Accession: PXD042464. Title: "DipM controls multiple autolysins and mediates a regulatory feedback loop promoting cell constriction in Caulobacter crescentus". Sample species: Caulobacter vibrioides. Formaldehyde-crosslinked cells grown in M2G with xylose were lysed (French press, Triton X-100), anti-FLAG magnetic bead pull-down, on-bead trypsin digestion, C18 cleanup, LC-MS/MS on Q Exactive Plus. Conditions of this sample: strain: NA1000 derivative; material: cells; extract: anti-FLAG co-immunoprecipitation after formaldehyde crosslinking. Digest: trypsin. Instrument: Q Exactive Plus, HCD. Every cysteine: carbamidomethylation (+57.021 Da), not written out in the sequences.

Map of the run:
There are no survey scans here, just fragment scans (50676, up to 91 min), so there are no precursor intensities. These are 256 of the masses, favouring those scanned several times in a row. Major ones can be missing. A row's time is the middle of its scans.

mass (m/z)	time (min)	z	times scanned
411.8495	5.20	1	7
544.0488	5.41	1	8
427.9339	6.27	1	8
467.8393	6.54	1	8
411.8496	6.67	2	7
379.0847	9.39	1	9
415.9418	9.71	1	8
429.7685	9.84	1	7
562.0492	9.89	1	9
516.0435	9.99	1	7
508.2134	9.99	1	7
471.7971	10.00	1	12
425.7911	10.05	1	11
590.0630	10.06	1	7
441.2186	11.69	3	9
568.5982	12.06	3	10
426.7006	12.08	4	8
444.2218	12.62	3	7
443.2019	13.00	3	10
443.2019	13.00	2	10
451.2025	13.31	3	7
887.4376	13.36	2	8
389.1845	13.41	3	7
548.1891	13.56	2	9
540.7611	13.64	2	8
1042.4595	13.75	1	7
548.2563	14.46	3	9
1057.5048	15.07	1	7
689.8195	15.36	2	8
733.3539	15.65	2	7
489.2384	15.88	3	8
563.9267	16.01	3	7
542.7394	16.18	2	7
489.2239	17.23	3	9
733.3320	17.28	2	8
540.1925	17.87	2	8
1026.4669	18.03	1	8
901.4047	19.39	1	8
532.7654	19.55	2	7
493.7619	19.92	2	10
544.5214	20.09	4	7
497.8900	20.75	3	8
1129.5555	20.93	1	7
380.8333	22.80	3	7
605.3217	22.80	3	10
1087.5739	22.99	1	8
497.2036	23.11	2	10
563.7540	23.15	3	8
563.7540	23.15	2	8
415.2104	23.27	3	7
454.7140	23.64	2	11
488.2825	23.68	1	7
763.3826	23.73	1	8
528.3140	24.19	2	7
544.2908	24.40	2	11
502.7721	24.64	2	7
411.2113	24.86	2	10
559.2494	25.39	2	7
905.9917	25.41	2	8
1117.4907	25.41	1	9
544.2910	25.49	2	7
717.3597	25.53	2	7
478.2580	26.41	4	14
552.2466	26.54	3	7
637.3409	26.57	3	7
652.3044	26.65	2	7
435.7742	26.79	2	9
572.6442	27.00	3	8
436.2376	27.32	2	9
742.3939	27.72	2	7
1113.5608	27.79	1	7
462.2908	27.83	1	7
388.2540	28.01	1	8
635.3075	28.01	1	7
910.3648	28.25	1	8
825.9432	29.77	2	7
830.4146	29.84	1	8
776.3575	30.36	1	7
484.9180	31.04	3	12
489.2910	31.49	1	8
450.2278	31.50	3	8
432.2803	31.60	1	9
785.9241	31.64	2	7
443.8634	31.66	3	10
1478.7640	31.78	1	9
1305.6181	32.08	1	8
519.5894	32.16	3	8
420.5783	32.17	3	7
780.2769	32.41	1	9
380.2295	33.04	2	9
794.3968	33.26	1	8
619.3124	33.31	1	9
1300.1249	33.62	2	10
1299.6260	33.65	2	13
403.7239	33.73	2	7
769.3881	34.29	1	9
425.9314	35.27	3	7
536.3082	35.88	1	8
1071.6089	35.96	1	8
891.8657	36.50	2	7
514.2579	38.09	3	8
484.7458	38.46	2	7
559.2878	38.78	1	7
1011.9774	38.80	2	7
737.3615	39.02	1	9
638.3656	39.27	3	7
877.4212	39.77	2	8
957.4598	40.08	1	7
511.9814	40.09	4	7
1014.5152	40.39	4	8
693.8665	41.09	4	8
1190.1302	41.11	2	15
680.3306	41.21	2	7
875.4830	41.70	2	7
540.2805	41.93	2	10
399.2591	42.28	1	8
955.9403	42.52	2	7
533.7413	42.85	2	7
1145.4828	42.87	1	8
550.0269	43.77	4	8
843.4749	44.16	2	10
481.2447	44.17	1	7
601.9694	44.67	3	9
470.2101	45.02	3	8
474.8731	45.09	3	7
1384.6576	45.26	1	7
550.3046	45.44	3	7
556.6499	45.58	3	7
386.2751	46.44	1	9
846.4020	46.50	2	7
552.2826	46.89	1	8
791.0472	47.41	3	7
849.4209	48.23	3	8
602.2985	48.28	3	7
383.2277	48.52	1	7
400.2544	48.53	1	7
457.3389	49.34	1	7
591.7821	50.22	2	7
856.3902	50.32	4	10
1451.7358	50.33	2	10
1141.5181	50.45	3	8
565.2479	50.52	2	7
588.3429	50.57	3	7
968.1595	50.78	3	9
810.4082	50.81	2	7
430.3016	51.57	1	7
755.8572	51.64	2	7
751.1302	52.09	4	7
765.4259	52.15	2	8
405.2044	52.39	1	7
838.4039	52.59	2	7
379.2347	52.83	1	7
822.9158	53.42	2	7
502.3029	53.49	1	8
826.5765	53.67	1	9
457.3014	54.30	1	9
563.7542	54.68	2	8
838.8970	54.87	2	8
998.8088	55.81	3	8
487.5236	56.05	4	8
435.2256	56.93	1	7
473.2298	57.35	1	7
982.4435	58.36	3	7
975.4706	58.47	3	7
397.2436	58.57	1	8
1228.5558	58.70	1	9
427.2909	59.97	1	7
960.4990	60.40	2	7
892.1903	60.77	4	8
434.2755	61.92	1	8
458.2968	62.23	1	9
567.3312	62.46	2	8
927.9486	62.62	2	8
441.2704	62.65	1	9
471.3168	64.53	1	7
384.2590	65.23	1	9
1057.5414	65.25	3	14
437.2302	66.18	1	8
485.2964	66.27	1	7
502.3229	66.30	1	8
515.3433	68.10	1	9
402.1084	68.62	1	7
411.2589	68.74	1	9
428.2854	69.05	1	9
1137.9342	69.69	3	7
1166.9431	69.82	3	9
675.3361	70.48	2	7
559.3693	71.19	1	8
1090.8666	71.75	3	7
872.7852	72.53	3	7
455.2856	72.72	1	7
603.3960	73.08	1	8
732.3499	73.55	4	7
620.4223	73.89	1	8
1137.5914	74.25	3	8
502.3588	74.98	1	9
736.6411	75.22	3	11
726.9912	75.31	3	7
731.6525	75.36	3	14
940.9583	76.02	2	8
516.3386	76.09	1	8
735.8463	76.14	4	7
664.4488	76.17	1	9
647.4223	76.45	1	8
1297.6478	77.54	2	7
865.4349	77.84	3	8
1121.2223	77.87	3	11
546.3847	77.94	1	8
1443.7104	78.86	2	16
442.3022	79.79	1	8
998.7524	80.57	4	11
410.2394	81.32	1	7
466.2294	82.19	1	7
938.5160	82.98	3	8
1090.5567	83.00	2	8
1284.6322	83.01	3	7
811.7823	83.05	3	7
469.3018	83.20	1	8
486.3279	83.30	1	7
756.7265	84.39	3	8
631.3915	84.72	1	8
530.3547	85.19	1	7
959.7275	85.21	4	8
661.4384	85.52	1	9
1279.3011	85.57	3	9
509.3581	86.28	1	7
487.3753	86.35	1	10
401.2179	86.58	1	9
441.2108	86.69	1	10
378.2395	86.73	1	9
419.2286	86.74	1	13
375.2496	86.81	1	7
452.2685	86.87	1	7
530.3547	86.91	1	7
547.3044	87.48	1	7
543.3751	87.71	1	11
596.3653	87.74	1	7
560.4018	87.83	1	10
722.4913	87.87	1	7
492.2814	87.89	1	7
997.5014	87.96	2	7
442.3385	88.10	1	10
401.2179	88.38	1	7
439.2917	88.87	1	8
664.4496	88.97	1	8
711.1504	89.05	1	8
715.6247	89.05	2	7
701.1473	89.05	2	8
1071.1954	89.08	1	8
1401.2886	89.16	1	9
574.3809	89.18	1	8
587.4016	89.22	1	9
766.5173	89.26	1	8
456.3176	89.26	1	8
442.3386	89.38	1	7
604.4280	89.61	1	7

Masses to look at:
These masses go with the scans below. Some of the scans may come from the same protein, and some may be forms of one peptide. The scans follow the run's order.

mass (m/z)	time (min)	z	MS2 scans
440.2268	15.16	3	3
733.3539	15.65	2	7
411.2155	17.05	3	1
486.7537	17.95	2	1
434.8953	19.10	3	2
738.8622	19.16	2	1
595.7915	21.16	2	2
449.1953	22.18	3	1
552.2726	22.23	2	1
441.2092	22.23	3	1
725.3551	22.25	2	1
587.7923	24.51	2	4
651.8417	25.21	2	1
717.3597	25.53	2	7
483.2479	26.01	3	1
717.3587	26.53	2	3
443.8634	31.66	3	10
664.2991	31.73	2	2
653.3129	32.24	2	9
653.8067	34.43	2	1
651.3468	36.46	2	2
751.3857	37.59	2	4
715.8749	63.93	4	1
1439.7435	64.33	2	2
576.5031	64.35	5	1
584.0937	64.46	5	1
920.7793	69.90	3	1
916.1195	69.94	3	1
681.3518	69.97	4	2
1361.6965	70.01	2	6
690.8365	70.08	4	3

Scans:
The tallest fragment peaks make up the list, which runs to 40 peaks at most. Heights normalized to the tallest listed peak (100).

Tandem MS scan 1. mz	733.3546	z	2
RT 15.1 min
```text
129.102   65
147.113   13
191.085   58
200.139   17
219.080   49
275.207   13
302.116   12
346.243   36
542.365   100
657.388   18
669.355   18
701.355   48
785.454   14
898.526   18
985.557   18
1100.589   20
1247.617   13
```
Proposed sequence: M(+15.99)AM(+15.99)DSLQDPVAKK
Probability correct: 0.99
Protein: Soluble lytic murein transglycosylase SdpA (sdpA, A0A0H3C7P1)
Peak annotations: 129.10 (y1-H2O) | 147.11 (y1) | 191.09 (a2) | 200.14 (internal-AK) | 219.08 (b2) | 275.21 (y2) | 302.12 (b3-CH4SO) | 346.24 (y3) | 542.37 (y5) | 657.39 (y6) | 701.36 (prec-CH4SO 2+) | 785.45 (y7) | 898.53 (y8) | 985.56 (y9) | 1100.59 (y10) | 1247.62 (y11)

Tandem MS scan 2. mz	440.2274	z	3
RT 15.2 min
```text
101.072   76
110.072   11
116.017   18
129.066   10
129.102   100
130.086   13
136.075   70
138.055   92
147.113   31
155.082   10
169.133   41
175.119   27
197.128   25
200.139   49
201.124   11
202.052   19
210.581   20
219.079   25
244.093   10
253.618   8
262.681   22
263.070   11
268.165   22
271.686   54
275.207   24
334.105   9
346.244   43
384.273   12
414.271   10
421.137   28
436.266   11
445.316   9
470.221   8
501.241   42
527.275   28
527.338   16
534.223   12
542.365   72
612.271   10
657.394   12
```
Against scan 1, the neutral mass is about 147.03 Da lighter. Shared peaks include scan 1's y1, y2, y3, y5 and y6.
Proposed sequence: AM(+15.99)DSLQDPVAKK
Probability correct: 0.99
Protein: Soluble lytic murein transglycosylase SdpA (sdpA, A0A0H3C7P1)
Peak annotations: 101.07 (immonium Q) | 129.10 (y1-H2O) | 130.09 (y1-NH3) | 147.11 (y1) | 155.08 (b2-CH4SO) | 219.08 (b2) | 268.17 (internal-PVA) | 271.69 (y5 2+) | 275.21 (y2) | 334.11 (b3) | 346.24 (y3) | 421.14 (b4) | 445.32 (y4) | 470.22 (b5-CH4SO) | 534.22 (b5) | 542.37 (y5) | 657.39 (y6)

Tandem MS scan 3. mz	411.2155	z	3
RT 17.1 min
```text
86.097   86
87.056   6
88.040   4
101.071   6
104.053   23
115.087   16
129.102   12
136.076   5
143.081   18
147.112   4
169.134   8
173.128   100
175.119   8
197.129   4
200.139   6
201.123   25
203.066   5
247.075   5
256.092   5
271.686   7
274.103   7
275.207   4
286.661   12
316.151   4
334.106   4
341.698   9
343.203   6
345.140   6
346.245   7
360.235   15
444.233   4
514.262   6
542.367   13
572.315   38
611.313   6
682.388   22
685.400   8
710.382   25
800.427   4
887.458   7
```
Against scan 2, this peptide measures about 87.04 Da lighter. Shared peaks include scan 2's y1, y2, y3, y5 and y5 2+. Shifted by that mass: scan 2's b3 to 247.08 (b2 here), b4 to 334.11 (b3 here).
Proposed sequence: MDSLQDPVAKK
Probability correct: 0.80
Protein: Soluble lytic murein transglycosylase SdpA (sdpA, A0A0H3C7P1), if the peptide is right
Peak annotations: 86.10 (immonium L/I) | 88.04 (immonium D) | 101.07 (immonium Q) | 104.05 (immonium M) | 129.10 (y1-H2O) | 147.11 (y1) | 247.08 (b2) | 271.69 (y5 2+) | 275.21 (y2) | 316.15 (internal-DSL) | 334.11 (b3) | 346.25 (y3) | 542.37 (y5)

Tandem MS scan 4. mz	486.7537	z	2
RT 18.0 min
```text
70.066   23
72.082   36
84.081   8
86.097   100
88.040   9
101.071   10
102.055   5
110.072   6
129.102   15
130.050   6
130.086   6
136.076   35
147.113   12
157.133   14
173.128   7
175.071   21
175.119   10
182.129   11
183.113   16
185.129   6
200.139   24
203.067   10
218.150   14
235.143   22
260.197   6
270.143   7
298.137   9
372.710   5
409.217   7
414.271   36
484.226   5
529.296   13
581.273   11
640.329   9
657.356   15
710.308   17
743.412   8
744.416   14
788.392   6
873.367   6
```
Proposed sequence: DSLQDPVAK
Probability correct: 0.99
Protein: Soluble lytic murein transglycosylase SdpA (sdpA, A0A0H3C7P1)
Peak annotations: 70.07 (immonium P) | 72.08 (immonium V) | 84.08 (immonium K-NH3) | 86.10 (immonium L/I) | 88.04 (a1) | 101.07 (immonium Q) | 129.10 (y1-H2O) | 130.09 (y1-NH3) | 147.11 (y1) | 175.07 (a2) | 200.14 (y2-H2O) | 203.07 (b2) | 218.15 (y2) | 298.14 (b3-H2O) | 414.27 (y4) | 529.30 (y5) | 640.33 (y6-NH3) | 657.36 (y6)

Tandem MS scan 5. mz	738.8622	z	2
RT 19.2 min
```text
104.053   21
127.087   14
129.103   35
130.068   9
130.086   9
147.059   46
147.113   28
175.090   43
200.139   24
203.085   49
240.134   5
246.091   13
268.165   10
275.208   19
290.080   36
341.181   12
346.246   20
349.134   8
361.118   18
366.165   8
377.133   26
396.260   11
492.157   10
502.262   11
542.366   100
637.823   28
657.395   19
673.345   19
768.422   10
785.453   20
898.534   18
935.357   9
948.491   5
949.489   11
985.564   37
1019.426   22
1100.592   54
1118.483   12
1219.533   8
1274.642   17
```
Proposed sequence: no reliable match

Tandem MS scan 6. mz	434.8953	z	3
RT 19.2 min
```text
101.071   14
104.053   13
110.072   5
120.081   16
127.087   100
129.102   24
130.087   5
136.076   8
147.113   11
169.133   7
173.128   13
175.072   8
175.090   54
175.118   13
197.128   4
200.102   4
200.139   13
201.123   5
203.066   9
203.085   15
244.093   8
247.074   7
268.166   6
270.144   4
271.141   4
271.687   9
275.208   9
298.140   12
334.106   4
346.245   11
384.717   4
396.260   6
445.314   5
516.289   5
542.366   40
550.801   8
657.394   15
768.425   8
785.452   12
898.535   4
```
Against scan 2, the neutral mass is about 16.00 Da lighter. Recurring here: that scan's y1, y2, y3, y4, y5, y5 2+ and y6. Moved by the same mass: scan 2's b2 to 203.09.
Proposed sequence: AMDSLQDPVAKK
Probability correct: 0.99
Protein: Soluble lytic murein transglycosylase SdpA (sdpA, A0A0H3C7P1)
Peak annotations: 101.07 (immonium Q) | 104.05 (immonium M) | 129.10 (y1-H2O) | 130.09 (y1-NH3) | 147.11 (y1) | 169.13 (internal-PV-CO) | 173.13 (internal-SL-CO) | 175.07 (internal-DS-CO) | 175.09 (a2) | 197.13 (internal-PV) | 200.14 (internal-AK) | 201.12 (internal-SL) | 203.07 (internal-DS) | 203.09 (b2) | 244.09 (internal-QD) | 247.07 (internal-MD) | 268.17 (internal-PVA) | 271.69 (y5 2+) | 275.21 (y2) | 334.11 (internal-MDS) | 346.25 (y3) | 384.72 (y7-NH3 2+) | 396.26 (internal-PVAK) | 445.31 (y4) | 542.37 (y5) | 550.80 (y10 2+) | 657.39 (y6) | 768.43 (y7-NH3) | 785.45 (y7) | 898.54 (y8)

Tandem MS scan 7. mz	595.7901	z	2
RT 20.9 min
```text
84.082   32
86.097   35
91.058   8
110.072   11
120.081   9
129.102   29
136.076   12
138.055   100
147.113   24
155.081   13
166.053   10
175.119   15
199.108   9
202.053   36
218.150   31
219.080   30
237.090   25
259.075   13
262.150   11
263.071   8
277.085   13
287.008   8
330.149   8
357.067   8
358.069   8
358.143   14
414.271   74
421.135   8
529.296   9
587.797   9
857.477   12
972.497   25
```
Relative to scan 2, the neutral mass is about 128.09 Da lighter. Recurring here: that scan's b2, b4 and y1. Moved by the same mass: that scan's y3 to 218.15 (y2 here), y5 to 414.27 (y4 here), y6 to 529.30 (y5 here).
Proposed sequence: AM(+15.99)DSLQDPVAK
Probability correct: 0.99
Protein: Soluble lytic murein transglycosylase SdpA (sdpA, A0A0H3C7P1)
Peak annotations: 84.08 (immonium K-NH3) | 86.10 (immonium L/I) | 129.10 (y1-H2O) | 147.11 (y1) | 155.08 (b2-CH4SO) | 218.15 (y2) | 219.08 (b2) | 414.27 (y4) | 421.14 (b4) | 529.30 (y5) | 857.48 (y8) | 972.50 (y9)

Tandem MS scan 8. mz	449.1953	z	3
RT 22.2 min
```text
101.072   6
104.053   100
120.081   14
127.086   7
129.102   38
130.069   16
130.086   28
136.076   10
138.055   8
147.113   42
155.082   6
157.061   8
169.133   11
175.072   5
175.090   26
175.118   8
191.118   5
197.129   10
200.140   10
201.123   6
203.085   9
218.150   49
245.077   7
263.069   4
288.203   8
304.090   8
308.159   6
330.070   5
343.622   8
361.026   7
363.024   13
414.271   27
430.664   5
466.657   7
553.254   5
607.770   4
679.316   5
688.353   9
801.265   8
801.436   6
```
Against scan 7, this peptide measures about 155.00 Da heavier. Recurring here: that scan's y1, y2 and y4.
Proposed sequence: MAM(+15.99)DSLQDPVAK + an aluminium ion in place of three protons (+23.958 Da) (site open)
Probability correct: 0.90
Protein: Soluble lytic murein transglycosylase SdpA (sdpA, A0A0H3C7P1)
Peak annotations: 101.07 (immonium Q) | 104.05 (immonium M) | 129.10 (y1-H2O) | 130.09 (y1-NH3) | 147.11 (y1) | 169.13 (internal-PV-CO) | 175.09 (a2) | 197.13 (internal-PV) | 200.14 (y2-H2O) | 201.12 (y2-NH3) | 203.09 (b2) | 218.15 (y2) | 263.07 (internal-M(+15.99)D) | 414.27 (y4) | 553.25 (y5) | 607.77 (y11 2+)

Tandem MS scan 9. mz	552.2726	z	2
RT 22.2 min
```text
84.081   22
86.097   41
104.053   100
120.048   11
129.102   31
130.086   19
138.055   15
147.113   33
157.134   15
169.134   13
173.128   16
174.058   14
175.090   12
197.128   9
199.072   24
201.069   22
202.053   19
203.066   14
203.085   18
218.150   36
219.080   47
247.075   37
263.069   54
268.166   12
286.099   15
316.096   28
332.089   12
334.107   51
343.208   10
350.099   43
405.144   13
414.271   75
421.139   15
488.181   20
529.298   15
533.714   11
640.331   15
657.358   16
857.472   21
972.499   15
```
Against scan 4, the neutral mass is about 131.04 Da heavier. Shared peaks include that scan's y1, y2, y4, y5 and y6. Shifted by that mass: that scan's b2 to 334.11 (b3 here).
Proposed sequence: MDSLQDPVAK
Probability correct: 0.99
Protein: Soluble lytic murein transglycosylase SdpA (sdpA, A0A0H3C7P1)
Peak annotations: 84.08 (immonium K-NH3) | 86.10 (immonium L/I) | 104.05 (immonium M) | 129.10 (y1-H2O) | 130.09 (y1-NH3) | 147.11 (y1) | 169.13 (internal-PV-CO) | 197.13 (internal-PV) | 203.07 (internal-DS) | 218.15 (y2) | 219.08 (a2) | 247.08 (b2) | 268.17 (internal-PVA) | 316.10 (b3-H2O) | 334.11 (b3) | 414.27 (y4) | 529.30 (y5) | 640.33 (y6-NH3) | 657.36 (y6) | 857.47 (y8) | 972.50 (y9)

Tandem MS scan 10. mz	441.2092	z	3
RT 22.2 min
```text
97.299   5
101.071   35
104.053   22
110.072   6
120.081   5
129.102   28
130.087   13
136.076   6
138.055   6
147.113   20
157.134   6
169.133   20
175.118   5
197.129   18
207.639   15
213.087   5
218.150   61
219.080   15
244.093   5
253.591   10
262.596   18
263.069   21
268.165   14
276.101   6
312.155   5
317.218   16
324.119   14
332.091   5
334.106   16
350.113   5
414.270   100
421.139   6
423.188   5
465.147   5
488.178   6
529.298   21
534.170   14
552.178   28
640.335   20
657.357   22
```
Relative to scan 8, the neutral mass is about 23.96 Da lighter. Shared peaks include scan 8's y1, y2 and y4. Shifted by that mass: scan 8's y5 to 529.30.
Proposed sequence: M(+15.99)AMDSLQDPVAK
Probability correct: 0.98
Protein: Soluble lytic murein transglycosylase SdpA (sdpA, A0A0H3C7P1)
Peak annotations: 101.07 (immonium Q) | 104.05 (immonium M) | 129.10 (y1-H2O) | 130.09 (y1-NH3) | 147.11 (y1) | 169.13 (internal-PV-CO) | 197.13 (internal-PV) | 207.64 (y4 2+) | 213.09 (internal-DP) | 218.15 (y2) | 219.08 (b2) | 244.09 (internal-QD) | 268.17 (internal-PVA) | 312.16 (internal-DPV) | 317.22 (y3) | 334.11 (internal-MDS) | 414.27 (y4) | 465.15 (b4) | 488.18 (b5-CH4SO) | 529.30 (y5) | 534.17 (b5-H2O) | 552.18 (b5) | 640.34 (y6-NH3) | 657.36 (y6)

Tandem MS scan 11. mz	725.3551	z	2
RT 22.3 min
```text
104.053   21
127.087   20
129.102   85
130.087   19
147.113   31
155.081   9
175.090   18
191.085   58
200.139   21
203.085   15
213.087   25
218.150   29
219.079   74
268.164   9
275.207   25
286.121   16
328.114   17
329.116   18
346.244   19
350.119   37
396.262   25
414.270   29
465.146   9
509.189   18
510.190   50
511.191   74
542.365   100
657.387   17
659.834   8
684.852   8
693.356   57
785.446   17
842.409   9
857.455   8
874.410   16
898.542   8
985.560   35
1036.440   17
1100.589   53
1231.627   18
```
Against scan 1, this peptide measures about 16.00 Da lighter. The peaks in common include that scan's y2, y3, y5, y6, y7, y8, y9 and y10. Shifted by that mass: that scan's y11 to 1231.63.
Proposed sequence: M(+15.99)AMDSLQDPVAKK
Probability correct: 0.75
Not ruled out: MAM(+15.99)DSLQDPVAKK, probability 0.20
Positional isomers that this scan does not fully resolve.
Protein: Soluble lytic murein transglycosylase SdpA (sdpA, A0A0H3C7P1)
Peak annotations (top candidate): 104.05 (immonium M) | 129.10 (y1-H2O) | 130.09 (y1-NH3) | 147.11 (y1) | 155.08 (b2-CH4SO) | 175.09 (internal-AM-CO) | 191.09 (a2) | 200.14 (internal-AK) | 203.09 (internal-AM) | 213.09 (internal-DP) | 219.08 (b2) | 268.16 (internal-PVA) | 275.21 (y2) | 286.12 (b3-CH4SO) | 346.24 (y3) | 350.12 (b3) | 396.26 (internal-PVAK) | 465.15 (b4) | 542.37 (y5) | 657.39 (y6) | 693.36 (prec-CH4SO 2+) | 785.45 (y7) | 898.54 (y8) | 985.56 (y9) | 1100.59 (y10) | 1231.63 (y11)

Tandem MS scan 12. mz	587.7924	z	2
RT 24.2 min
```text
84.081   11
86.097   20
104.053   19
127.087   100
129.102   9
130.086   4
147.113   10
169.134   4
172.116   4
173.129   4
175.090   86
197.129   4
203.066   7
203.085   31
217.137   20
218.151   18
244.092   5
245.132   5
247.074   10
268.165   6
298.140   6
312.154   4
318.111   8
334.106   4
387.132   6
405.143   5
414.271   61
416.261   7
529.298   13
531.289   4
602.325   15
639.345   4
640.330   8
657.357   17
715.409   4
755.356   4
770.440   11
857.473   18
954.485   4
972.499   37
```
Relative to scan 7, this peptide measures about 16.00 Da lighter. The peaks in common include that scan's y1, y2, y4, y5, y8 and y9. Moved by the same mass: that scan's b2 to 203.09, b4 to 405.14.
Proposed sequence: AMDSLQDPVAK
Probability correct: 0.99
Protein: Soluble lytic murein transglycosylase SdpA (sdpA, A0A0H3C7P1)
Peak annotations: 84.08 (immonium K-NH3) | 86.10 (immonium L/I) | 104.05 (immonium M) | 129.10 (y1-H2O) | 130.09 (y1-NH3) | 147.11 (y1) | 169.13 (internal-PV-CO) | 175.09 (a2) | 197.13 (internal-PV) | 203.07 (internal-DS) | 203.09 (b2) | 218.15 (y2) | 244.09 (internal-QD) | 247.07 (internal-MD) | 268.17 (internal-PVA) | 312.15 (internal-DPV) | 318.11 (b3) | 334.11 (internal-MDS) | 387.13 (b4-H2O) | 405.14 (b4) | 414.27 (y4) | 529.30 (y5) | 639.35 (y6-H2O) | 640.33 (y6-NH3) | 657.36 (y6) | 770.44 (y7) | 857.47 (y8) | 954.49 (y9-H2O) | 972.50 (y9)

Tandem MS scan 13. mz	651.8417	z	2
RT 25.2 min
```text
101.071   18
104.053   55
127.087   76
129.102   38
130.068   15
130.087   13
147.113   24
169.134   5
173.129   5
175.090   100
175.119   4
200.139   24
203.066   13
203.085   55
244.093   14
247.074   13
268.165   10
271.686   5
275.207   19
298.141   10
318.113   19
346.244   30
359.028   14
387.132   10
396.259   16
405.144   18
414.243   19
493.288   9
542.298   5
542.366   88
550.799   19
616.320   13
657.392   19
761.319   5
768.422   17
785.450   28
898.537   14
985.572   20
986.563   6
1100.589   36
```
The same neutral mass as scan 6, in a different charge state, but 6 min later. Recurring here: that scan's y1, y2, y3, y5, y6, y7, y8 and y10 2+.
Proposed sequence: AMDSLQDPVAKK
Probability correct: 0.99
Protein: Soluble lytic murein transglycosylase SdpA (sdpA, A0A0H3C7P1)
Peak annotations: 101.07 (immonium Q) | 104.05 (immonium M) | 129.10 (y1-H2O) | 130.09 (y1-NH3) | 147.11 (y1) | 175.09 (a2) | 200.14 (internal-AK) | 203.07 (internal-DS) | 203.09 (b2) | 244.09 (internal-QD) | 247.07 (internal-MD) | 268.17 (internal-PVA) | 275.21 (y2) | 318.11 (b3) | 346.24 (y3) | 387.13 (b4-H2O) | 396.26 (internal-PVAK) | 405.14 (b4) | 493.29 (y9 2+) | 542.37 (y5) | 550.80 (y10 2+) | 616.32 (y11 2+) | 657.39 (y6) | 761.32 (b7) | 768.42 (y7-NH3) | 785.45 (y7) | 898.54 (y8) | 985.57 (y9) | 1100.59 (y10)

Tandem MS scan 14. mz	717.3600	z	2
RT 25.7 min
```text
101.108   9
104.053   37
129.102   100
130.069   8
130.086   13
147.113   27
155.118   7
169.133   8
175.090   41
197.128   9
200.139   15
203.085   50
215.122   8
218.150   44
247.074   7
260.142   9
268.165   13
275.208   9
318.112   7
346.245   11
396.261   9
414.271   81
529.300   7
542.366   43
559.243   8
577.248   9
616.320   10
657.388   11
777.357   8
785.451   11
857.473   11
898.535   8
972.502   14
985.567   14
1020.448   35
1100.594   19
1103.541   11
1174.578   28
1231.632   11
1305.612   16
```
Against scan 1, the neutral mass is about 31.99 Da lighter. Shared peaks include that scan's y2, y3, y5, y6, y7, y8, y9 and y10.
Proposed sequence: MAMDSLQDPVAKK
Probability correct: 0.99
Protein: Soluble lytic murein transglycosylase SdpA (sdpA, A0A0H3C7P1)
Peak annotations: 101.11 (immonium K) | 104.05 (immonium M) | 129.10 (y1-H2O) | 130.09 (y1-NH3) | 147.11 (y1) | 175.09 (a2) | 203.09 (b2) | 268.17 (internal-PVA) | 275.21 (y2) | 318.11 (internal-AMD) | 346.25 (y3) | 396.26 (internal-PVAK) | 542.37 (y5) | 616.32 (y11 2+) | 657.39 (y6) | 785.45 (y7) | 898.54 (y8) | 985.57 (y9) | 1100.59 (y10) | 1231.63 (y11)

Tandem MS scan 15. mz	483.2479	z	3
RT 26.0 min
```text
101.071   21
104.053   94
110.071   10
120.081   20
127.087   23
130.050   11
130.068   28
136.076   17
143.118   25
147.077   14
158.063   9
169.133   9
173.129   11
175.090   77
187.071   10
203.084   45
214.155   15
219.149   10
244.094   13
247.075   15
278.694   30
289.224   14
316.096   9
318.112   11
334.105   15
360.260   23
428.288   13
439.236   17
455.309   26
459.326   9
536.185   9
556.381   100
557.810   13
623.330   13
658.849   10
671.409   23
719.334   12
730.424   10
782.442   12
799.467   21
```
Against scan 14, this peptide measures about 14.02 Da heavier. Recurring here: scan 14's b2. Moved by the same mass: scan 14's y2 to 289.22, y3 to 360.26, y5 to 556.38, y6 to 671.41, y7 to 799.47.
Proposed sequence: MAMDSLQDPVAKK(+14.02)
Probability correct: 0.65
Not ruled out: MAMDSLQDPVAK(+14.02)K, probability 0.20
Positional isomers that this scan does not fully resolve.
Protein: Soluble lytic murein transglycosylase SdpA (sdpA, A0A0H3C7P1)
Peak annotations (top candidate): 101.07 (immonium Q) | 104.05 (immonium M) | 143.12 (y1-H2O) | 175.09 (a2) | 203.08 (b2) | 244.09 (internal-QD) | 247.08 (internal-MD) | 278.69 (y5 2+) | 289.22 (y2) | 316.10 (internal-MDS-H2O) | 318.11 (internal-AMD) | 334.11 (internal-MDS) | 360.26 (y3) | 459.33 (y4) | 536.19 (b5) | 556.38 (y5) | 557.81 (y10 2+) | 623.33 (y11 2+) | 658.85 (y12 2+) | 671.41 (y6) | 782.44 (y7-NH3) | 799.47 (y7)

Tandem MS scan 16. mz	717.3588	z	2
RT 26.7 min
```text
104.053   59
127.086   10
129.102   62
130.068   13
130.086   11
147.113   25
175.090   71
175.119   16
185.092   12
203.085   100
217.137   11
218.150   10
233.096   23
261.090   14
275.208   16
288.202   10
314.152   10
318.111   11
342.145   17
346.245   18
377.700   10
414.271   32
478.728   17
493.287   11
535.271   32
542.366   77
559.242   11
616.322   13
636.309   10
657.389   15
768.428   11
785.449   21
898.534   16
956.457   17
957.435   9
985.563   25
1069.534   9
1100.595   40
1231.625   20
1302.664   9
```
The same precursor as scan 14. Recurring here: that scan's y5, y6, y7, y8, y9, y10, y11 and y11 2+.
Proposed sequence: MAMDSLQDPVAKK
Probability correct: 0.99
Protein: Soluble lytic murein transglycosylase SdpA (sdpA, A0A0H3C7P1)
Peak annotations: 104.05 (immonium M) | 129.10 (y1-H2O) | 130.09 (y1-NH3) | 147.11 (y1) | 175.09 (a2) | 203.09 (b2) | 275.21 (y2) | 318.11 (internal-AMD) | 346.25 (y3) | 493.29 (y9 2+) | 542.37 (y5) | 616.32 (y11 2+) | 657.39 (y6) | 768.43 (y7-NH3) | 785.45 (y7) | 898.53 (y8) | 985.56 (y9) | 1100.60 (y10) | 1231.63 (y11) | 1302.66 (y12)

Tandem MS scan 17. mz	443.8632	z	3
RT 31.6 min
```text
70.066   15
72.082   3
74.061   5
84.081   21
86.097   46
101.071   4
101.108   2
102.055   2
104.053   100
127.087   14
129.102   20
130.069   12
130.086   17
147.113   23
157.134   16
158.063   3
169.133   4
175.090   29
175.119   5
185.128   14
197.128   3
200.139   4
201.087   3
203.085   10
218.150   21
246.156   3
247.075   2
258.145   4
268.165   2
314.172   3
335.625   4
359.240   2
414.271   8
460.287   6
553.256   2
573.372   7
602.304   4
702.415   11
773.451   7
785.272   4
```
Proposed sequence: MAMDSLQDPVAK plus an aluminium ion in place of three protons (+23.958 Da), site not determined
Probability correct: 0.40
Protein: Soluble lytic murein transglycosylase SdpA (sdpA, A0A0H3C7P1), if the peptide is right
Peak annotations: 70.07 (immonium P) | 72.08 (immonium V) | 74.06 (y1 2+) | 84.08 (immonium K-NH3) | 86.10 (immonium L/I) | 101.07 (immonium Q) | 101.11 (immonium K) | 104.05 (immonium M) | 129.10 (y1-H2O) | 130.09 (y1-NH3) | 147.11 (y1) | 169.13 (internal-PV-CO) | 175.09 (a2) | 197.13 (internal-PV) | 200.14 (y2-H2O) | 203.09 (b2) | 218.15 (y2) | 247.08 (internal-MD) | 268.17 (internal-PVA) | 414.27 (y4) | 553.26 (y5)

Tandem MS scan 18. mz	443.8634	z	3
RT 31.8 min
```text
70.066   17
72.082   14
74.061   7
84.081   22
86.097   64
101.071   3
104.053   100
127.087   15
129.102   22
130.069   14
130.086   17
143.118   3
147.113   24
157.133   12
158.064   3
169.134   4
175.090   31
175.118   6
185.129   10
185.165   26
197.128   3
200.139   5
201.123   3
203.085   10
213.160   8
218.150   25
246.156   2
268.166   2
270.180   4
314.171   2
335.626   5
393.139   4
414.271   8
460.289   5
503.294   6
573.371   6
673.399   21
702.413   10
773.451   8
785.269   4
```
Proposed sequence: MAMDSLQDPVAK + an aluminium ion in place of three protons (+23.958 Da) (site open)
Probability correct: 0.40
Protein: Soluble lytic murein transglycosylase SdpA (sdpA, A0A0H3C7P1), if the peptide is right
Peak annotations: 70.07 (immonium P) | 72.08 (immonium V) | 74.06 (y1 2+) | 84.08 (immonium K-NH3) | 86.10 (immonium L/I) | 101.07 (immonium Q) | 104.05 (immonium M) | 129.10 (y1-H2O) | 130.09 (y1-NH3) | 147.11 (y1) | 169.13 (internal-PV-CO) | 175.09 (a2) | 197.13 (internal-PV) | 200.14 (y2-H2O) | 201.12 (y2-NH3) | 203.09 (b2) | 218.15 (y2) | 268.17 (internal-PVA) | 414.27 (y4)

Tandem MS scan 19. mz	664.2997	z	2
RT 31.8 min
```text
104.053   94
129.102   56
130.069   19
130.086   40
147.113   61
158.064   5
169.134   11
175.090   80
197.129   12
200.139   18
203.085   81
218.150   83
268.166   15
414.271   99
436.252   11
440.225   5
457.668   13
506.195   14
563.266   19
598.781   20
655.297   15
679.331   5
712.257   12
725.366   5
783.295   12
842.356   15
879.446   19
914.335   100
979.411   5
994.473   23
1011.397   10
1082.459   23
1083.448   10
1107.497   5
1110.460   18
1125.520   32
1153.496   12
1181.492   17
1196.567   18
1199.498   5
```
Compared with scan 10, the neutral mass is about 5.98 Da heavier. The peaks in common include scan 10's y1, y2 and y4.
Proposed sequence: MAMDSLQDPVAK with a sodium ion in place of a proton (+21.982 Da); the site is not settled
Probability correct: 0.90
Protein: Soluble lytic murein transglycosylase SdpA (sdpA, A0A0H3C7P1)
Peak annotations: 104.05 (immonium M) | 129.10 (y1-H2O) | 130.09 (y1-NH3) | 147.11 (y1) | 169.13 (internal-PV-CO) | 175.09 (a2) | 197.13 (internal-PV) | 200.14 (y2-H2O) | 203.09 (b2) | 218.15 (y2) | 268.17 (internal-PVA) | 414.27 (y4) | 440.23 (y8 2+) | 563.27 (y10 2+) | 598.78 (y11 2+) | 655.30 (prec-H2O 2+) | 679.33 (y6) | 879.45 (y8) | 914.34 (b8) | 994.47 (y9) | 1011.40 (b9) | 1082.46 (a10) | 1107.50 (y10-H2O) | 1110.46 (b10) | 1125.52 (y10) | 1153.50 (a11) | 1181.49 (b11) | 1196.57 (y11)

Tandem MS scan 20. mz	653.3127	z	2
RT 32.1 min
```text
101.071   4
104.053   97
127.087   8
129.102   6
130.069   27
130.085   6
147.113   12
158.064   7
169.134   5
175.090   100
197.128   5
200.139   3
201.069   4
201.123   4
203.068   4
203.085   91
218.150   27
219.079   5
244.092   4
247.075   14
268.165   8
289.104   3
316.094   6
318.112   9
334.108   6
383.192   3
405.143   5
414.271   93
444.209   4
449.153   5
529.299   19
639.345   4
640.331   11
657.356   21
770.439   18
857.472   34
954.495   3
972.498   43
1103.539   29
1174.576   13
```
Compared with scan 10, the neutral mass is about 15.99 Da lighter. Recurring here: scan 10's y1, y2, y4, y5 and y6. Moved by the same mass: that scan's b2 to 203.09, b4 to 449.15.
Proposed sequence: MAMDSLQDPVAK
Probability correct: 0.99
Protein: Soluble lytic murein transglycosylase SdpA (sdpA, A0A0H3C7P1)
Peak annotations: 101.07 (immonium Q) | 104.05 (immonium M) | 129.10 (y1-H2O) | 130.09 (y1-NH3) | 147.11 (y1) | 169.13 (internal-PV-CO) | 175.09 (a2) | 197.13 (internal-PV) | 200.14 (y2-H2O) | 201.12 (y2-NH3) | 203.07 (internal-DS) | 203.09 (b2) | 218.15 (y2) | 219.08 (internal-MD-CO) | 244.09 (internal-QD) | 247.08 (internal-MD) | 268.17 (internal-PVA) | 316.09 (internal-MDS-H2O) | 318.11 (internal-AMD) | 334.11 (internal-MDS) | 383.19 (internal-DPVA) | 405.14 (internal-AMDS) | 414.27 (y4) | 444.21 (internal-DSLQ) | 449.15 (b4) | 529.30 (y5) | 639.35 (y6-H2O) | 640.33 (y6-NH3) | 657.36 (y6) | 770.44 (y7) | 857.47 (y8) | 954.50 (y9-H2O) | 972.50 (y9) | 1103.54 (y10) | 1174.58 (y11)

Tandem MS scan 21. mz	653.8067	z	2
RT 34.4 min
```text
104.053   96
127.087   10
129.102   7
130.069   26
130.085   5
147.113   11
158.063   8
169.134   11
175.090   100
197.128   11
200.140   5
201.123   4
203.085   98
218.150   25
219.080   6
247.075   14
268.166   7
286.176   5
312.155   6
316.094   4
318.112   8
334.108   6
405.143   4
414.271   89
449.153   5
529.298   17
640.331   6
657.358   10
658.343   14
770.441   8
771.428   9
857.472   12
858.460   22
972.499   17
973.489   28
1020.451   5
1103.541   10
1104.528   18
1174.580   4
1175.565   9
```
Compared with scan 20, the neutral mass is about 0.99 Da heavier. The peaks in common include that scan's b2, b4, y1, y2, y4 and y5. Moved by the same mass: scan 20's y6 to 658.34, y7 to 771.43, y8 to 858.46, y9 to 973.49, y10 to 1104.53.
Proposed sequence: MAMDSLQ(+0.98)DPVAK
Probability correct: 0.95
Protein: Soluble lytic murein transglycosylase SdpA (sdpA, A0A0H3C7P1)
Peak annotations: 104.05 (immonium M) | 129.10 (y1-H2O) | 130.09 (y1-NH3) | 147.11 (y1) | 169.13 (internal-PV-CO) | 175.09 (a2) | 197.13 (internal-PV) | 200.14 (y2-H2O) | 201.12 (y2-NH3) | 203.09 (b2) | 218.15 (y2) | 219.08 (internal-MD-CO) | 247.08 (internal-MD) | 268.17 (internal-PVA) | 312.16 (internal-DPV) | 318.11 (internal-AMD) | 334.11 (internal-MDS) | 405.14 (internal-AMDS) | 414.27 (y4) | 449.15 (b4) | 529.30 (y5) | 640.33 (y6-H2O) | 658.34 (y6) | 771.43 (y7) | 858.46 (y8) | 973.49 (y9) | 1104.53 (y10) | 1175.57 (y11)

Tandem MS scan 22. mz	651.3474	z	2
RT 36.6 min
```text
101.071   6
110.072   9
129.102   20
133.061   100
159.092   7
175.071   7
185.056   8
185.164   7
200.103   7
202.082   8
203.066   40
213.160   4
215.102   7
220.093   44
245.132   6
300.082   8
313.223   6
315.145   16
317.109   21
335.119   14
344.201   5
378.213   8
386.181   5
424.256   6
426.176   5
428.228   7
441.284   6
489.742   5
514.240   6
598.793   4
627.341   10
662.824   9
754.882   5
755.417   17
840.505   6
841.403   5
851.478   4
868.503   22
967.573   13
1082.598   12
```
Proposed sequence: KIAQWQLVDSN
Probability correct: 0.99
Protein: Soluble lytic murein transglycosylase SdpA (sdpA, A0A0H3C7P1)
Peak annotations: 101.07 (immonium Q) | 133.06 (y1) | 159.09 (immonium W) | 185.16 (internal-LV-CO) | 200.10 (internal-AQ) | 202.08 (y2-H2O) | 203.07 (y2-NH3) | 213.16 (internal-LV) | 215.10 (internal-VD) | 220.09 (y2) | 313.22 (b3) | 315.15 (internal-QW) | 317.11 (y3-H2O) | 335.12 (y3) | 378.21 (b6 2+) | 386.18 (internal-AQW) | 424.26 (b4-NH3) | 428.23 (internal-WQL) | 441.28 (b4) | 514.24 (internal-AQWQ) | 755.42 (b6) | 840.51 (a7) | 851.48 (b7-NH3) | 868.50 (b7) | 967.57 (b8) | 1082.60 (b9)

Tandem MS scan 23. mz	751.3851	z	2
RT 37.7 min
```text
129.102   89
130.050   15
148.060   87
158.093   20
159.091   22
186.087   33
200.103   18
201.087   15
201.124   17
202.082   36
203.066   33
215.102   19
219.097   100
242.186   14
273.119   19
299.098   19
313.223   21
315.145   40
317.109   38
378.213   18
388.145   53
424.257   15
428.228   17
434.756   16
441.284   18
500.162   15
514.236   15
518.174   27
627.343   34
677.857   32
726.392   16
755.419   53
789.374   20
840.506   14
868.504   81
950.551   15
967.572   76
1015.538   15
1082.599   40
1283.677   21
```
Compared with scan 22, the neutral mass is about 200.08 Da heavier. The peaks in common include that scan's b3, b4, b6, b6 2+, b7, b8 and b9.
Proposed sequence: KIAQWQLVDSNAE
Probability correct: 0.99
Protein: Soluble lytic murein transglycosylase SdpA (sdpA, A0A0H3C7P1)
Peak annotations: 130.05 (y1-H2O) | 148.06 (y1) | 158.09 (internal-NA-CO) | 159.09 (immonium W) | 186.09 (internal-NA) | 200.10 (internal-AQ) | 201.09 (y2-H2O) | 202.08 (internal-SN) | 203.07 (internal-DS) | 215.10 (internal-VD) | 219.10 (y2) | 242.19 (b2) | 273.12 (internal-SNA) | 299.10 (internal-DSN-H2O) | 313.22 (b3) | 315.15 (internal-QW) | 317.11 (internal-DSN) | 378.21 (b6 2+) | 388.15 (internal-DSNA) | 424.26 (b4-NH3) | 428.23 (internal-WQL) | 434.76 (b7 2+) | 441.28 (b4) | 518.17 (y5-NH3) | 677.86 (b12 2+) | 755.42 (b6) | 840.51 (a7) | 868.50 (b7) | 950.55 (b8-NH3) | 967.57 (b8) | 1082.60 (b9) | 1283.68 (b11)

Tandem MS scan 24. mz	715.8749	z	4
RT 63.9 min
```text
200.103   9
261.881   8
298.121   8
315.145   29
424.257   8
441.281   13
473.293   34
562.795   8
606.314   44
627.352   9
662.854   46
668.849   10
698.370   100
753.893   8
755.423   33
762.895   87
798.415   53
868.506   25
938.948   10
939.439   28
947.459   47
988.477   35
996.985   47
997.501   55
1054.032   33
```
Against scan 23, the neutral mass is about 1358.71 Da heavier. The peaks in common include scan 23's b4, b6 and b7.
Proposed sequence: KIAQWQLVD(-18.01)SNAEALSFFELDAARR
Probability correct: 0.70
Not ruled out: KIAQWQLVDS(-18.01)NAEALSFFELDAARR, probability 0.15
Positional isomers that this scan does not fully resolve.
Protein: Soluble lytic murein transglycosylase SdpA (sdpA, A0A0H3C7P1)
Peak annotations (top candidate): 200.10 (internal-AQ) | 315.15 (internal-QW) | 424.26 (b4-NH3) | 441.28 (b4) | 473.29 (y4) | 562.80 (y9 2+) | 606.31 (y10 2+) | 627.35 (b5) | 662.85 (y11 2+) | 668.85 (b12 2+) | 698.37 (y12 2+) | 753.89 (y13-H2O 2+) | 755.42 (b6) | 762.90 (y13 2+) | 798.42 (y14 2+) | 868.51 (b7) | 938.95 (y17-NH3 2+) | 947.46 (y17 2+) | 988.48 (y18-NH3 2+) | 996.99 (y18 2+)

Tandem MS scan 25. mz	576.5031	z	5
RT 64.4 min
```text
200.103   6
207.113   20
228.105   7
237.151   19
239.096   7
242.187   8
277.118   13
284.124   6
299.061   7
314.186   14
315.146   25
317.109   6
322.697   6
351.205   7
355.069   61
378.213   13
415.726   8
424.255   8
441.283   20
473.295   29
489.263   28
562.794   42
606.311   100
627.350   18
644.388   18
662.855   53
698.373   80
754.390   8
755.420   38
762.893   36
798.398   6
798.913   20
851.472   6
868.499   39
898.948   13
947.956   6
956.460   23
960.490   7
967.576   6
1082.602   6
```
Relative to scan 23, this peptide measures about 1376.72 Da heavier. The peaks in common include scan 23's b2, b4, b6, b6 2+, b7, b8 and b9.
Proposed sequence: KIAQWQLVDSNAEALSFFELDAARR
Probability correct: 0.99
Protein: Soluble lytic murein transglycosylase SdpA (sdpA, A0A0H3C7P1)
Peak annotations: 200.10 (internal-AQ) | 237.15 (y4 2+) | 242.19 (b2) | 277.12 (internal-FE) | 314.19 (b5 2+) | 315.15 (internal-QW) | 317.11 (internal-DSN) | 351.21 (y6 2+) | 378.21 (b6 2+) | 415.73 (y7 2+) | 424.26 (b4-NH3) | 441.28 (b4) | 473.30 (y4) | 489.26 (y8 2+) | 562.79 (y9 2+) | 606.31 (y10 2+) | 627.35 (b5) | 662.86 (y11 2+) | 698.37 (y12 2+) | 754.39 (y13-NH3 2+) | 755.42 (b6) | 762.89 (y13 2+) | 798.40 (y14 2+) | 851.47 (b7-NH3) | 868.50 (b7) | 898.95 (y16 2+) | 947.96 (y17-NH3 2+) | 956.46 (y17 2+) | 960.49 (y8-NH3) | 967.58 (b8) | 1082.60 (b9)

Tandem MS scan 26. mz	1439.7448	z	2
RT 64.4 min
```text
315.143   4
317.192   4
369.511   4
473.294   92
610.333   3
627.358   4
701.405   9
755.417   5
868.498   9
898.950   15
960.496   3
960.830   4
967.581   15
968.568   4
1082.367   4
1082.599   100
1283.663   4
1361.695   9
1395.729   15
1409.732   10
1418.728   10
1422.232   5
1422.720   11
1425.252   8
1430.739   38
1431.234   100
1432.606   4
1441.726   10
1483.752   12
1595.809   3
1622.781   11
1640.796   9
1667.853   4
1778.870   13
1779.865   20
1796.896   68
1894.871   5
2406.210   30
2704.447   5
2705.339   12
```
Same neutral mass as scan 25, at another charge and at about the same time. Shared peaks include that scan's b5, b6, b7, b8, b9, y4 and y16 2+.
Proposed sequence: KIAQWQLVDSNAEALSFFELDAARR
Probability correct: 0.90
Protein: Soluble lytic murein transglycosylase SdpA (sdpA, A0A0H3C7P1)
Peak annotations: 315.14 (internal-QW) | 473.29 (y4) | 610.33 (b5-NH3) | 627.36 (b5) | 701.41 (y6) | 755.42 (b6) | 868.50 (b7) | 898.95 (y16 2+) | 960.50 (y8-NH3) | 967.58 (b8) | 1082.60 (b9) | 1283.66 (b11) | 1395.73 (y12) | 1430.74 (prec-H2O 2+) | 1431.23 (prec-NH3 2+) | 1483.75 (b13) | 1595.81 (y14) | 1667.85 (b15) | 1778.87 (y16-H2O) | 1779.87 (y16-NH3) | 1796.90 (y16) | 1894.87 (y17-NH3) | 2406.21 (b21)

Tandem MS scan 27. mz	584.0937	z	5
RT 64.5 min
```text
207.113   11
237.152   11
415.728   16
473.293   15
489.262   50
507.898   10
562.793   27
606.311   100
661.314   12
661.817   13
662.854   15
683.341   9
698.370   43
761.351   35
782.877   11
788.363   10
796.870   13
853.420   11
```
Proposed sequence: KIAQWQLVDSNAEALSFFELDAARR, carrying a potassium ion in place of a proton (+37.956 Da) at an undetermined site
Probability correct: 0.40
Protein: Soluble lytic murein transglycosylase SdpA (sdpA, A0A0H3C7P1), if the peptide is right
Peak annotations: 237.15 (y4 2+) | 415.73 (y7 2+) | 473.29 (y4) | 489.26 (y8 2+) | 562.79 (y9 2+) | 606.31 (y10 2+) | 661.31 (b11 2+) | 661.82 (b11 2+ iso1) | 662.85 (y11 2+) | 698.37 (y12 2+) | 761.35 (b13 2+) | 788.36 (b14-NH3 2+) | 796.87 (b14 2+) | 853.42 (b15 2+)

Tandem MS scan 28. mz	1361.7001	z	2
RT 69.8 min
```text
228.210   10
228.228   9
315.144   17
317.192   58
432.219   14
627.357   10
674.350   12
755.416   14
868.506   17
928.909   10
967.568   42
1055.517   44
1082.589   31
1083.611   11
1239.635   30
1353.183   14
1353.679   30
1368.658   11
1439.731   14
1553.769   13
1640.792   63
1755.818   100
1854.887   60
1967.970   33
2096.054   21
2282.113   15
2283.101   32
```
Compared with scan 26, the neutral mass is about 156.09 Da lighter. Recurring here: that scan's b5, b6, b7, b8 and b9. Shifted by that mass: that scan's y12 to 1239.64 (y11 here), y14 to 1439.73 (y13 here), y16 to 1640.79 (y15 here).
Proposed sequence: KIAQWQLVDSNAEALSFFELDAAR
Probability correct: 0.99
Protein: Soluble lytic murein transglycosylase SdpA (sdpA, A0A0H3C7P1)
Peak annotations: 315.14 (internal-QW) | 317.19 (y3) | 432.22 (y4) | 627.36 (b5) | 674.35 (y6) | 755.42 (b6) | 868.51 (b7) | 967.57 (b8) | 1055.52 (y9) | 1082.59 (b9) | 1239.64 (y11) | 1353.18 (prec-NH3 2+) | 1353.68 (prec-NH3 2+ iso1) | 1368.66 (y12) | 1439.73 (y13) | 1553.77 (y14) | 1640.79 (y15) | 1755.82 (y16) | 1854.89 (y17) | 1967.97 (y18) | 2096.05 (y19) | 2282.11 (y20) | 2283.10 (y20 iso1)

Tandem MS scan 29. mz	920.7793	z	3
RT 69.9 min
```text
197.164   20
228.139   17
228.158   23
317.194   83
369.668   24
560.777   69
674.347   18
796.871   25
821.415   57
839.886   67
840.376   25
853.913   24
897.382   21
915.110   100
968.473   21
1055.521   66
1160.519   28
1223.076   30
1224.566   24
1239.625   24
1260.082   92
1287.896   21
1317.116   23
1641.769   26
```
Compared with scan 28, the neutral mass is about 37.93 Da heavier. Shared peaks include that scan's y3, y6, y9 and y11.
Proposed sequence: KIAQWQLVDSNAEALSFFELDAAR and a calcium ion in place of two protons (+37.947 Da), position not fixed by the fragments
Probability correct: 0.90
Protein: Soluble lytic murein transglycosylase SdpA (sdpA, A0A0H3C7P1)
Peak annotations: 317.19 (y3) | 674.35 (y6) | 796.87 (b14 2+) | 821.42 (y7) | 839.89 (y15 2+) | 897.38 (y16 2+) | 915.11 (prec-NH3 3+) | 968.47 (y8) | 1055.52 (y9) | 1160.52 (y20 2+) | 1224.57 (y21 2+) | 1239.63 (y11) | 1260.08 (y22 2+)

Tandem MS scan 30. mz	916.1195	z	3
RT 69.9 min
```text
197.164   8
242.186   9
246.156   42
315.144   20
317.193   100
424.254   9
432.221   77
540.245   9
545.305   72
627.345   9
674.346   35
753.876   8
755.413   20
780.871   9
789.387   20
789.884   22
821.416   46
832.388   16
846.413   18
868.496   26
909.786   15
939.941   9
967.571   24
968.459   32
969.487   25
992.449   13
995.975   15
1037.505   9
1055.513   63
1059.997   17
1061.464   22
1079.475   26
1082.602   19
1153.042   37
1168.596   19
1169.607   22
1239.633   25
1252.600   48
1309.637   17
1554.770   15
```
Relative to scan 28, this peptide measures about 23.95 Da heavier. The peaks in common include that scan's b7, b8, b9, y3, y4, y6, y9 and y11.
Proposed sequence: KIAQWQLVDSNAEALSFFELDAAR plus an aluminium ion in place of three protons (+23.958 Da), site not determined
Probability correct: 0.90
Protein: Soluble lytic murein transglycosylase SdpA (sdpA, A0A0H3C7P1)
Peak annotations: 242.19 (b2) | 246.16 (y2) | 315.14 (internal-QW) | 317.19 (y3) | 424.25 (b4-NH3) | 432.22 (y4) | 545.31 (y5) | 674.35 (y6) | 755.41 (b6) | 780.87 (b14-H2O 2+) | 789.88 (b14 2+) | 821.42 (y7) | 846.41 (b15 2+) | 868.50 (b7) | 967.57 (b8) | 1037.51 (y9-H2O) | 1055.51 (y9) | 1082.60 (b9) | 1168.60 (y10) | 1169.61 (y10 iso1) | 1239.63 (y11) | 1309.64 (y23 2+)

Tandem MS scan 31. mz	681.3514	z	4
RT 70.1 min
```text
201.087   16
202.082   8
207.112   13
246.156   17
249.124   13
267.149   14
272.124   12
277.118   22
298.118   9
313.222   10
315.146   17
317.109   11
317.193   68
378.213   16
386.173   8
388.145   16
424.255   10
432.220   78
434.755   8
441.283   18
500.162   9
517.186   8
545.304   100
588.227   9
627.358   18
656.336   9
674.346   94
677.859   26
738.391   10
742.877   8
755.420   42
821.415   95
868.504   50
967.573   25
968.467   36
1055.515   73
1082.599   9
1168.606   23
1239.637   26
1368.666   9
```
The same neutral mass as scan 28, in a different charge state and at about the same time. The peaks in common include that scan's b7, b8, b9, y3, y4, y6, y9 and y11.
Proposed sequence: KIAQWQLVDSNAEALSFFELDAAR
Probability correct: 0.99
Protein: Soluble lytic murein transglycosylase SdpA (sdpA, A0A0H3C7P1)
Peak annotations: 201.09 (internal-AE) | 202.08 (internal-SN) | 246.16 (y2) | 249.12 (internal-FE-CO) | 272.12 (internal-AEA) | 277.12 (internal-FE) | 313.22 (b3) | 315.15 (internal-QW) | 317.11 (internal-DSN) | 317.19 (y3) | 378.21 (b6 2+) | 388.15 (internal-DSNA) | 424.26 (b4-NH3) | 432.22 (y4) | 434.76 (b7 2+) | 441.28 (b4) | 545.30 (y5) | 627.36 (b5) | 656.34 (y6-H2O) | 674.35 (y6) | 677.86 (b12 2+) | 738.39 (b6-NH3) | 755.42 (b6) | 821.42 (y7) | 868.50 (b7) | 967.57 (b8) | 1055.52 (y9) | 1082.60 (b9) | 1168.61 (y10) | 1239.64 (y11)

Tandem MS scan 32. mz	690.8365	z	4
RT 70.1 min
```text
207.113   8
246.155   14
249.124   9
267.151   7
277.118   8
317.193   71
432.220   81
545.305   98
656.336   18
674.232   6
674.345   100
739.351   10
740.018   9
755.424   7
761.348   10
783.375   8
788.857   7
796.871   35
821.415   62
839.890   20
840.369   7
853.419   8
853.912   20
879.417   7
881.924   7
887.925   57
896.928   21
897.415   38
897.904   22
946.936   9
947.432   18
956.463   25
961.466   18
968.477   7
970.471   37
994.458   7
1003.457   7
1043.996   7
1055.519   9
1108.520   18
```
The same neutral mass as scan 29, at another charge and at about the same time. Shared peaks include scan 29's b14 2+, y3, y6, y7, y8, y9 and y15 2+.
Proposed sequence: KIAQWQLVDSNAEALSFFELDAAR and a calcium ion in place of two protons (+37.947 Da), position not fixed by the fragments
Probability correct: 0.90
Protein: Soluble lytic murein transglycosylase SdpA (sdpA, A0A0H3C7P1)
Peak annotations: 246.16 (y2) | 249.12 (internal-FE-CO) | 277.12 (internal-FE) | 317.19 (y3) | 432.22 (y4) | 545.31 (y5) | 656.34 (y6-H2O) | 674.35 (y6) | 755.42 (b6) | 761.35 (b13 2+) | 796.87 (b14 2+) | 821.42 (y7) | 839.89 (y15 2+) | 853.42 (b15 2+) | 887.93 (b16-H2O 2+) | 896.93 (b16 2+) | 946.94 (y17 2+) | 947.43 (y17 2+ iso1) | 961.47 (b17-H2O 2+) | 968.48 (y8) | 970.47 (b17 2+) | 994.46 (y18-H2O 2+) | 1003.46 (y18 2+) | 1044.00 (b18 2+) | 1055.52 (y9) | 1108.52 (b19 2+)

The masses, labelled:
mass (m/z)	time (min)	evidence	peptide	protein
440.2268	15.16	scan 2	AM(+15.99)DSLQDPVAKK	sdpA
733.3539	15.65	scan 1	M(+15.99)AM(+15.99)DSLQDPVAKK	sdpA
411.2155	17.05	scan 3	MDSLQDPVAKK (uncertain)	sdpA, if the peptide is right
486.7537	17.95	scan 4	DSLQDPVAK	sdpA
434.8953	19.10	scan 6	AMDSLQDPVAKK	sdpA
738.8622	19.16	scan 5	no label	-
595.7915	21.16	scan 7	AM(+15.99)DSLQDPVAK	sdpA
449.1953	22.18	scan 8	MAM(+15.99)DSLQDPVAK, carrying an aluminium ion in place of three protons (+23.958 Da) at an undetermined site	sdpA
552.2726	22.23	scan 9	MDSLQDPVAK	sdpA
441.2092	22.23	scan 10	M(+15.99)AMDSLQDPVAK	sdpA
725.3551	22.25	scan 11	M(+15.99)AMDSLQDPVAKK (site uncertain)	sdpA
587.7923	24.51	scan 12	AMDSLQDPVAK	sdpA
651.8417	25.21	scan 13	AMDSLQDPVAKK	sdpA
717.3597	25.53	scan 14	MAMDSLQDPVAKK	sdpA
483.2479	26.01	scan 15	MAMDSLQDPVAKK(+14.02) (site uncertain)	sdpA
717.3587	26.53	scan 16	MAMDSLQDPVAKK	sdpA
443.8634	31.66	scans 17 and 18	MAMDSLQDPVAK with an aluminium ion in place of three protons (+23.958 Da) (unlocalised) (only a guess)	sdpA, if the peptide is right
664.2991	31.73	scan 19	MAMDSLQDPVAK and a sodium ion in place of a proton (+21.982 Da), position not fixed by the fragments	sdpA
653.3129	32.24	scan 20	MAMDSLQDPVAK	sdpA
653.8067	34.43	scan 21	MAMDSLQ(+0.98)DPVAK	sdpA
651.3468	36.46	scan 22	KIAQWQLVDSN	sdpA
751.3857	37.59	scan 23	KIAQWQLVDSNAE	sdpA
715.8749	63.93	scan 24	KIAQWQLVD(-18.01)SNAEALSFFELDAARR (site uncertain)	sdpA
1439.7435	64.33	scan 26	KIAQWQLVDSNAEALSFFELDAARR	sdpA
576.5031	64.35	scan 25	KIAQWQLVDSNAEALSFFELDAARR	sdpA
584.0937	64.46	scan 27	KIAQWQLVDSNAEALSFFELDAARR, carrying a potassium ion in place of a proton (+37.956 Da) at an undetermined site (only a guess)	sdpA, if the peptide is right
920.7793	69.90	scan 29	KIAQWQLVDSNAEALSFFELDAAR with a calcium ion in place of two protons (+37.947 Da); the site is not settled	sdpA
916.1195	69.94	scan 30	KIAQWQLVDSNAEALSFFELDAAR + an aluminium ion in place of three protons (+23.958 Da) (site open)	sdpA
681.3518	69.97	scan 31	KIAQWQLVDSNAEALSFFELDAAR	sdpA
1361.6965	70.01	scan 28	KIAQWQLVDSNAEALSFFELDAAR	sdpA
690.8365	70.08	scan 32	KIAQWQLVDSNAEALSFFELDAAR with a calcium ion in place of two protons (+37.947 Da); the site is not settled	sdpA

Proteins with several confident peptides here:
- Scans 1, 2, 4, 6, 7, 8, 9, 10, 11, 12, 13, 14, 15, 16, 19, 20, 21, 22, 23, 24, 25, 26, 28, 29, 30, 31 and 32: 10 peptides of Soluble lytic murein transglycosylase SdpA (sdpA, A0A0H3C7P1). These scans cover residues 76-112 of its 699 residues. Scans 3, 17, 18 and 27 may belong here too.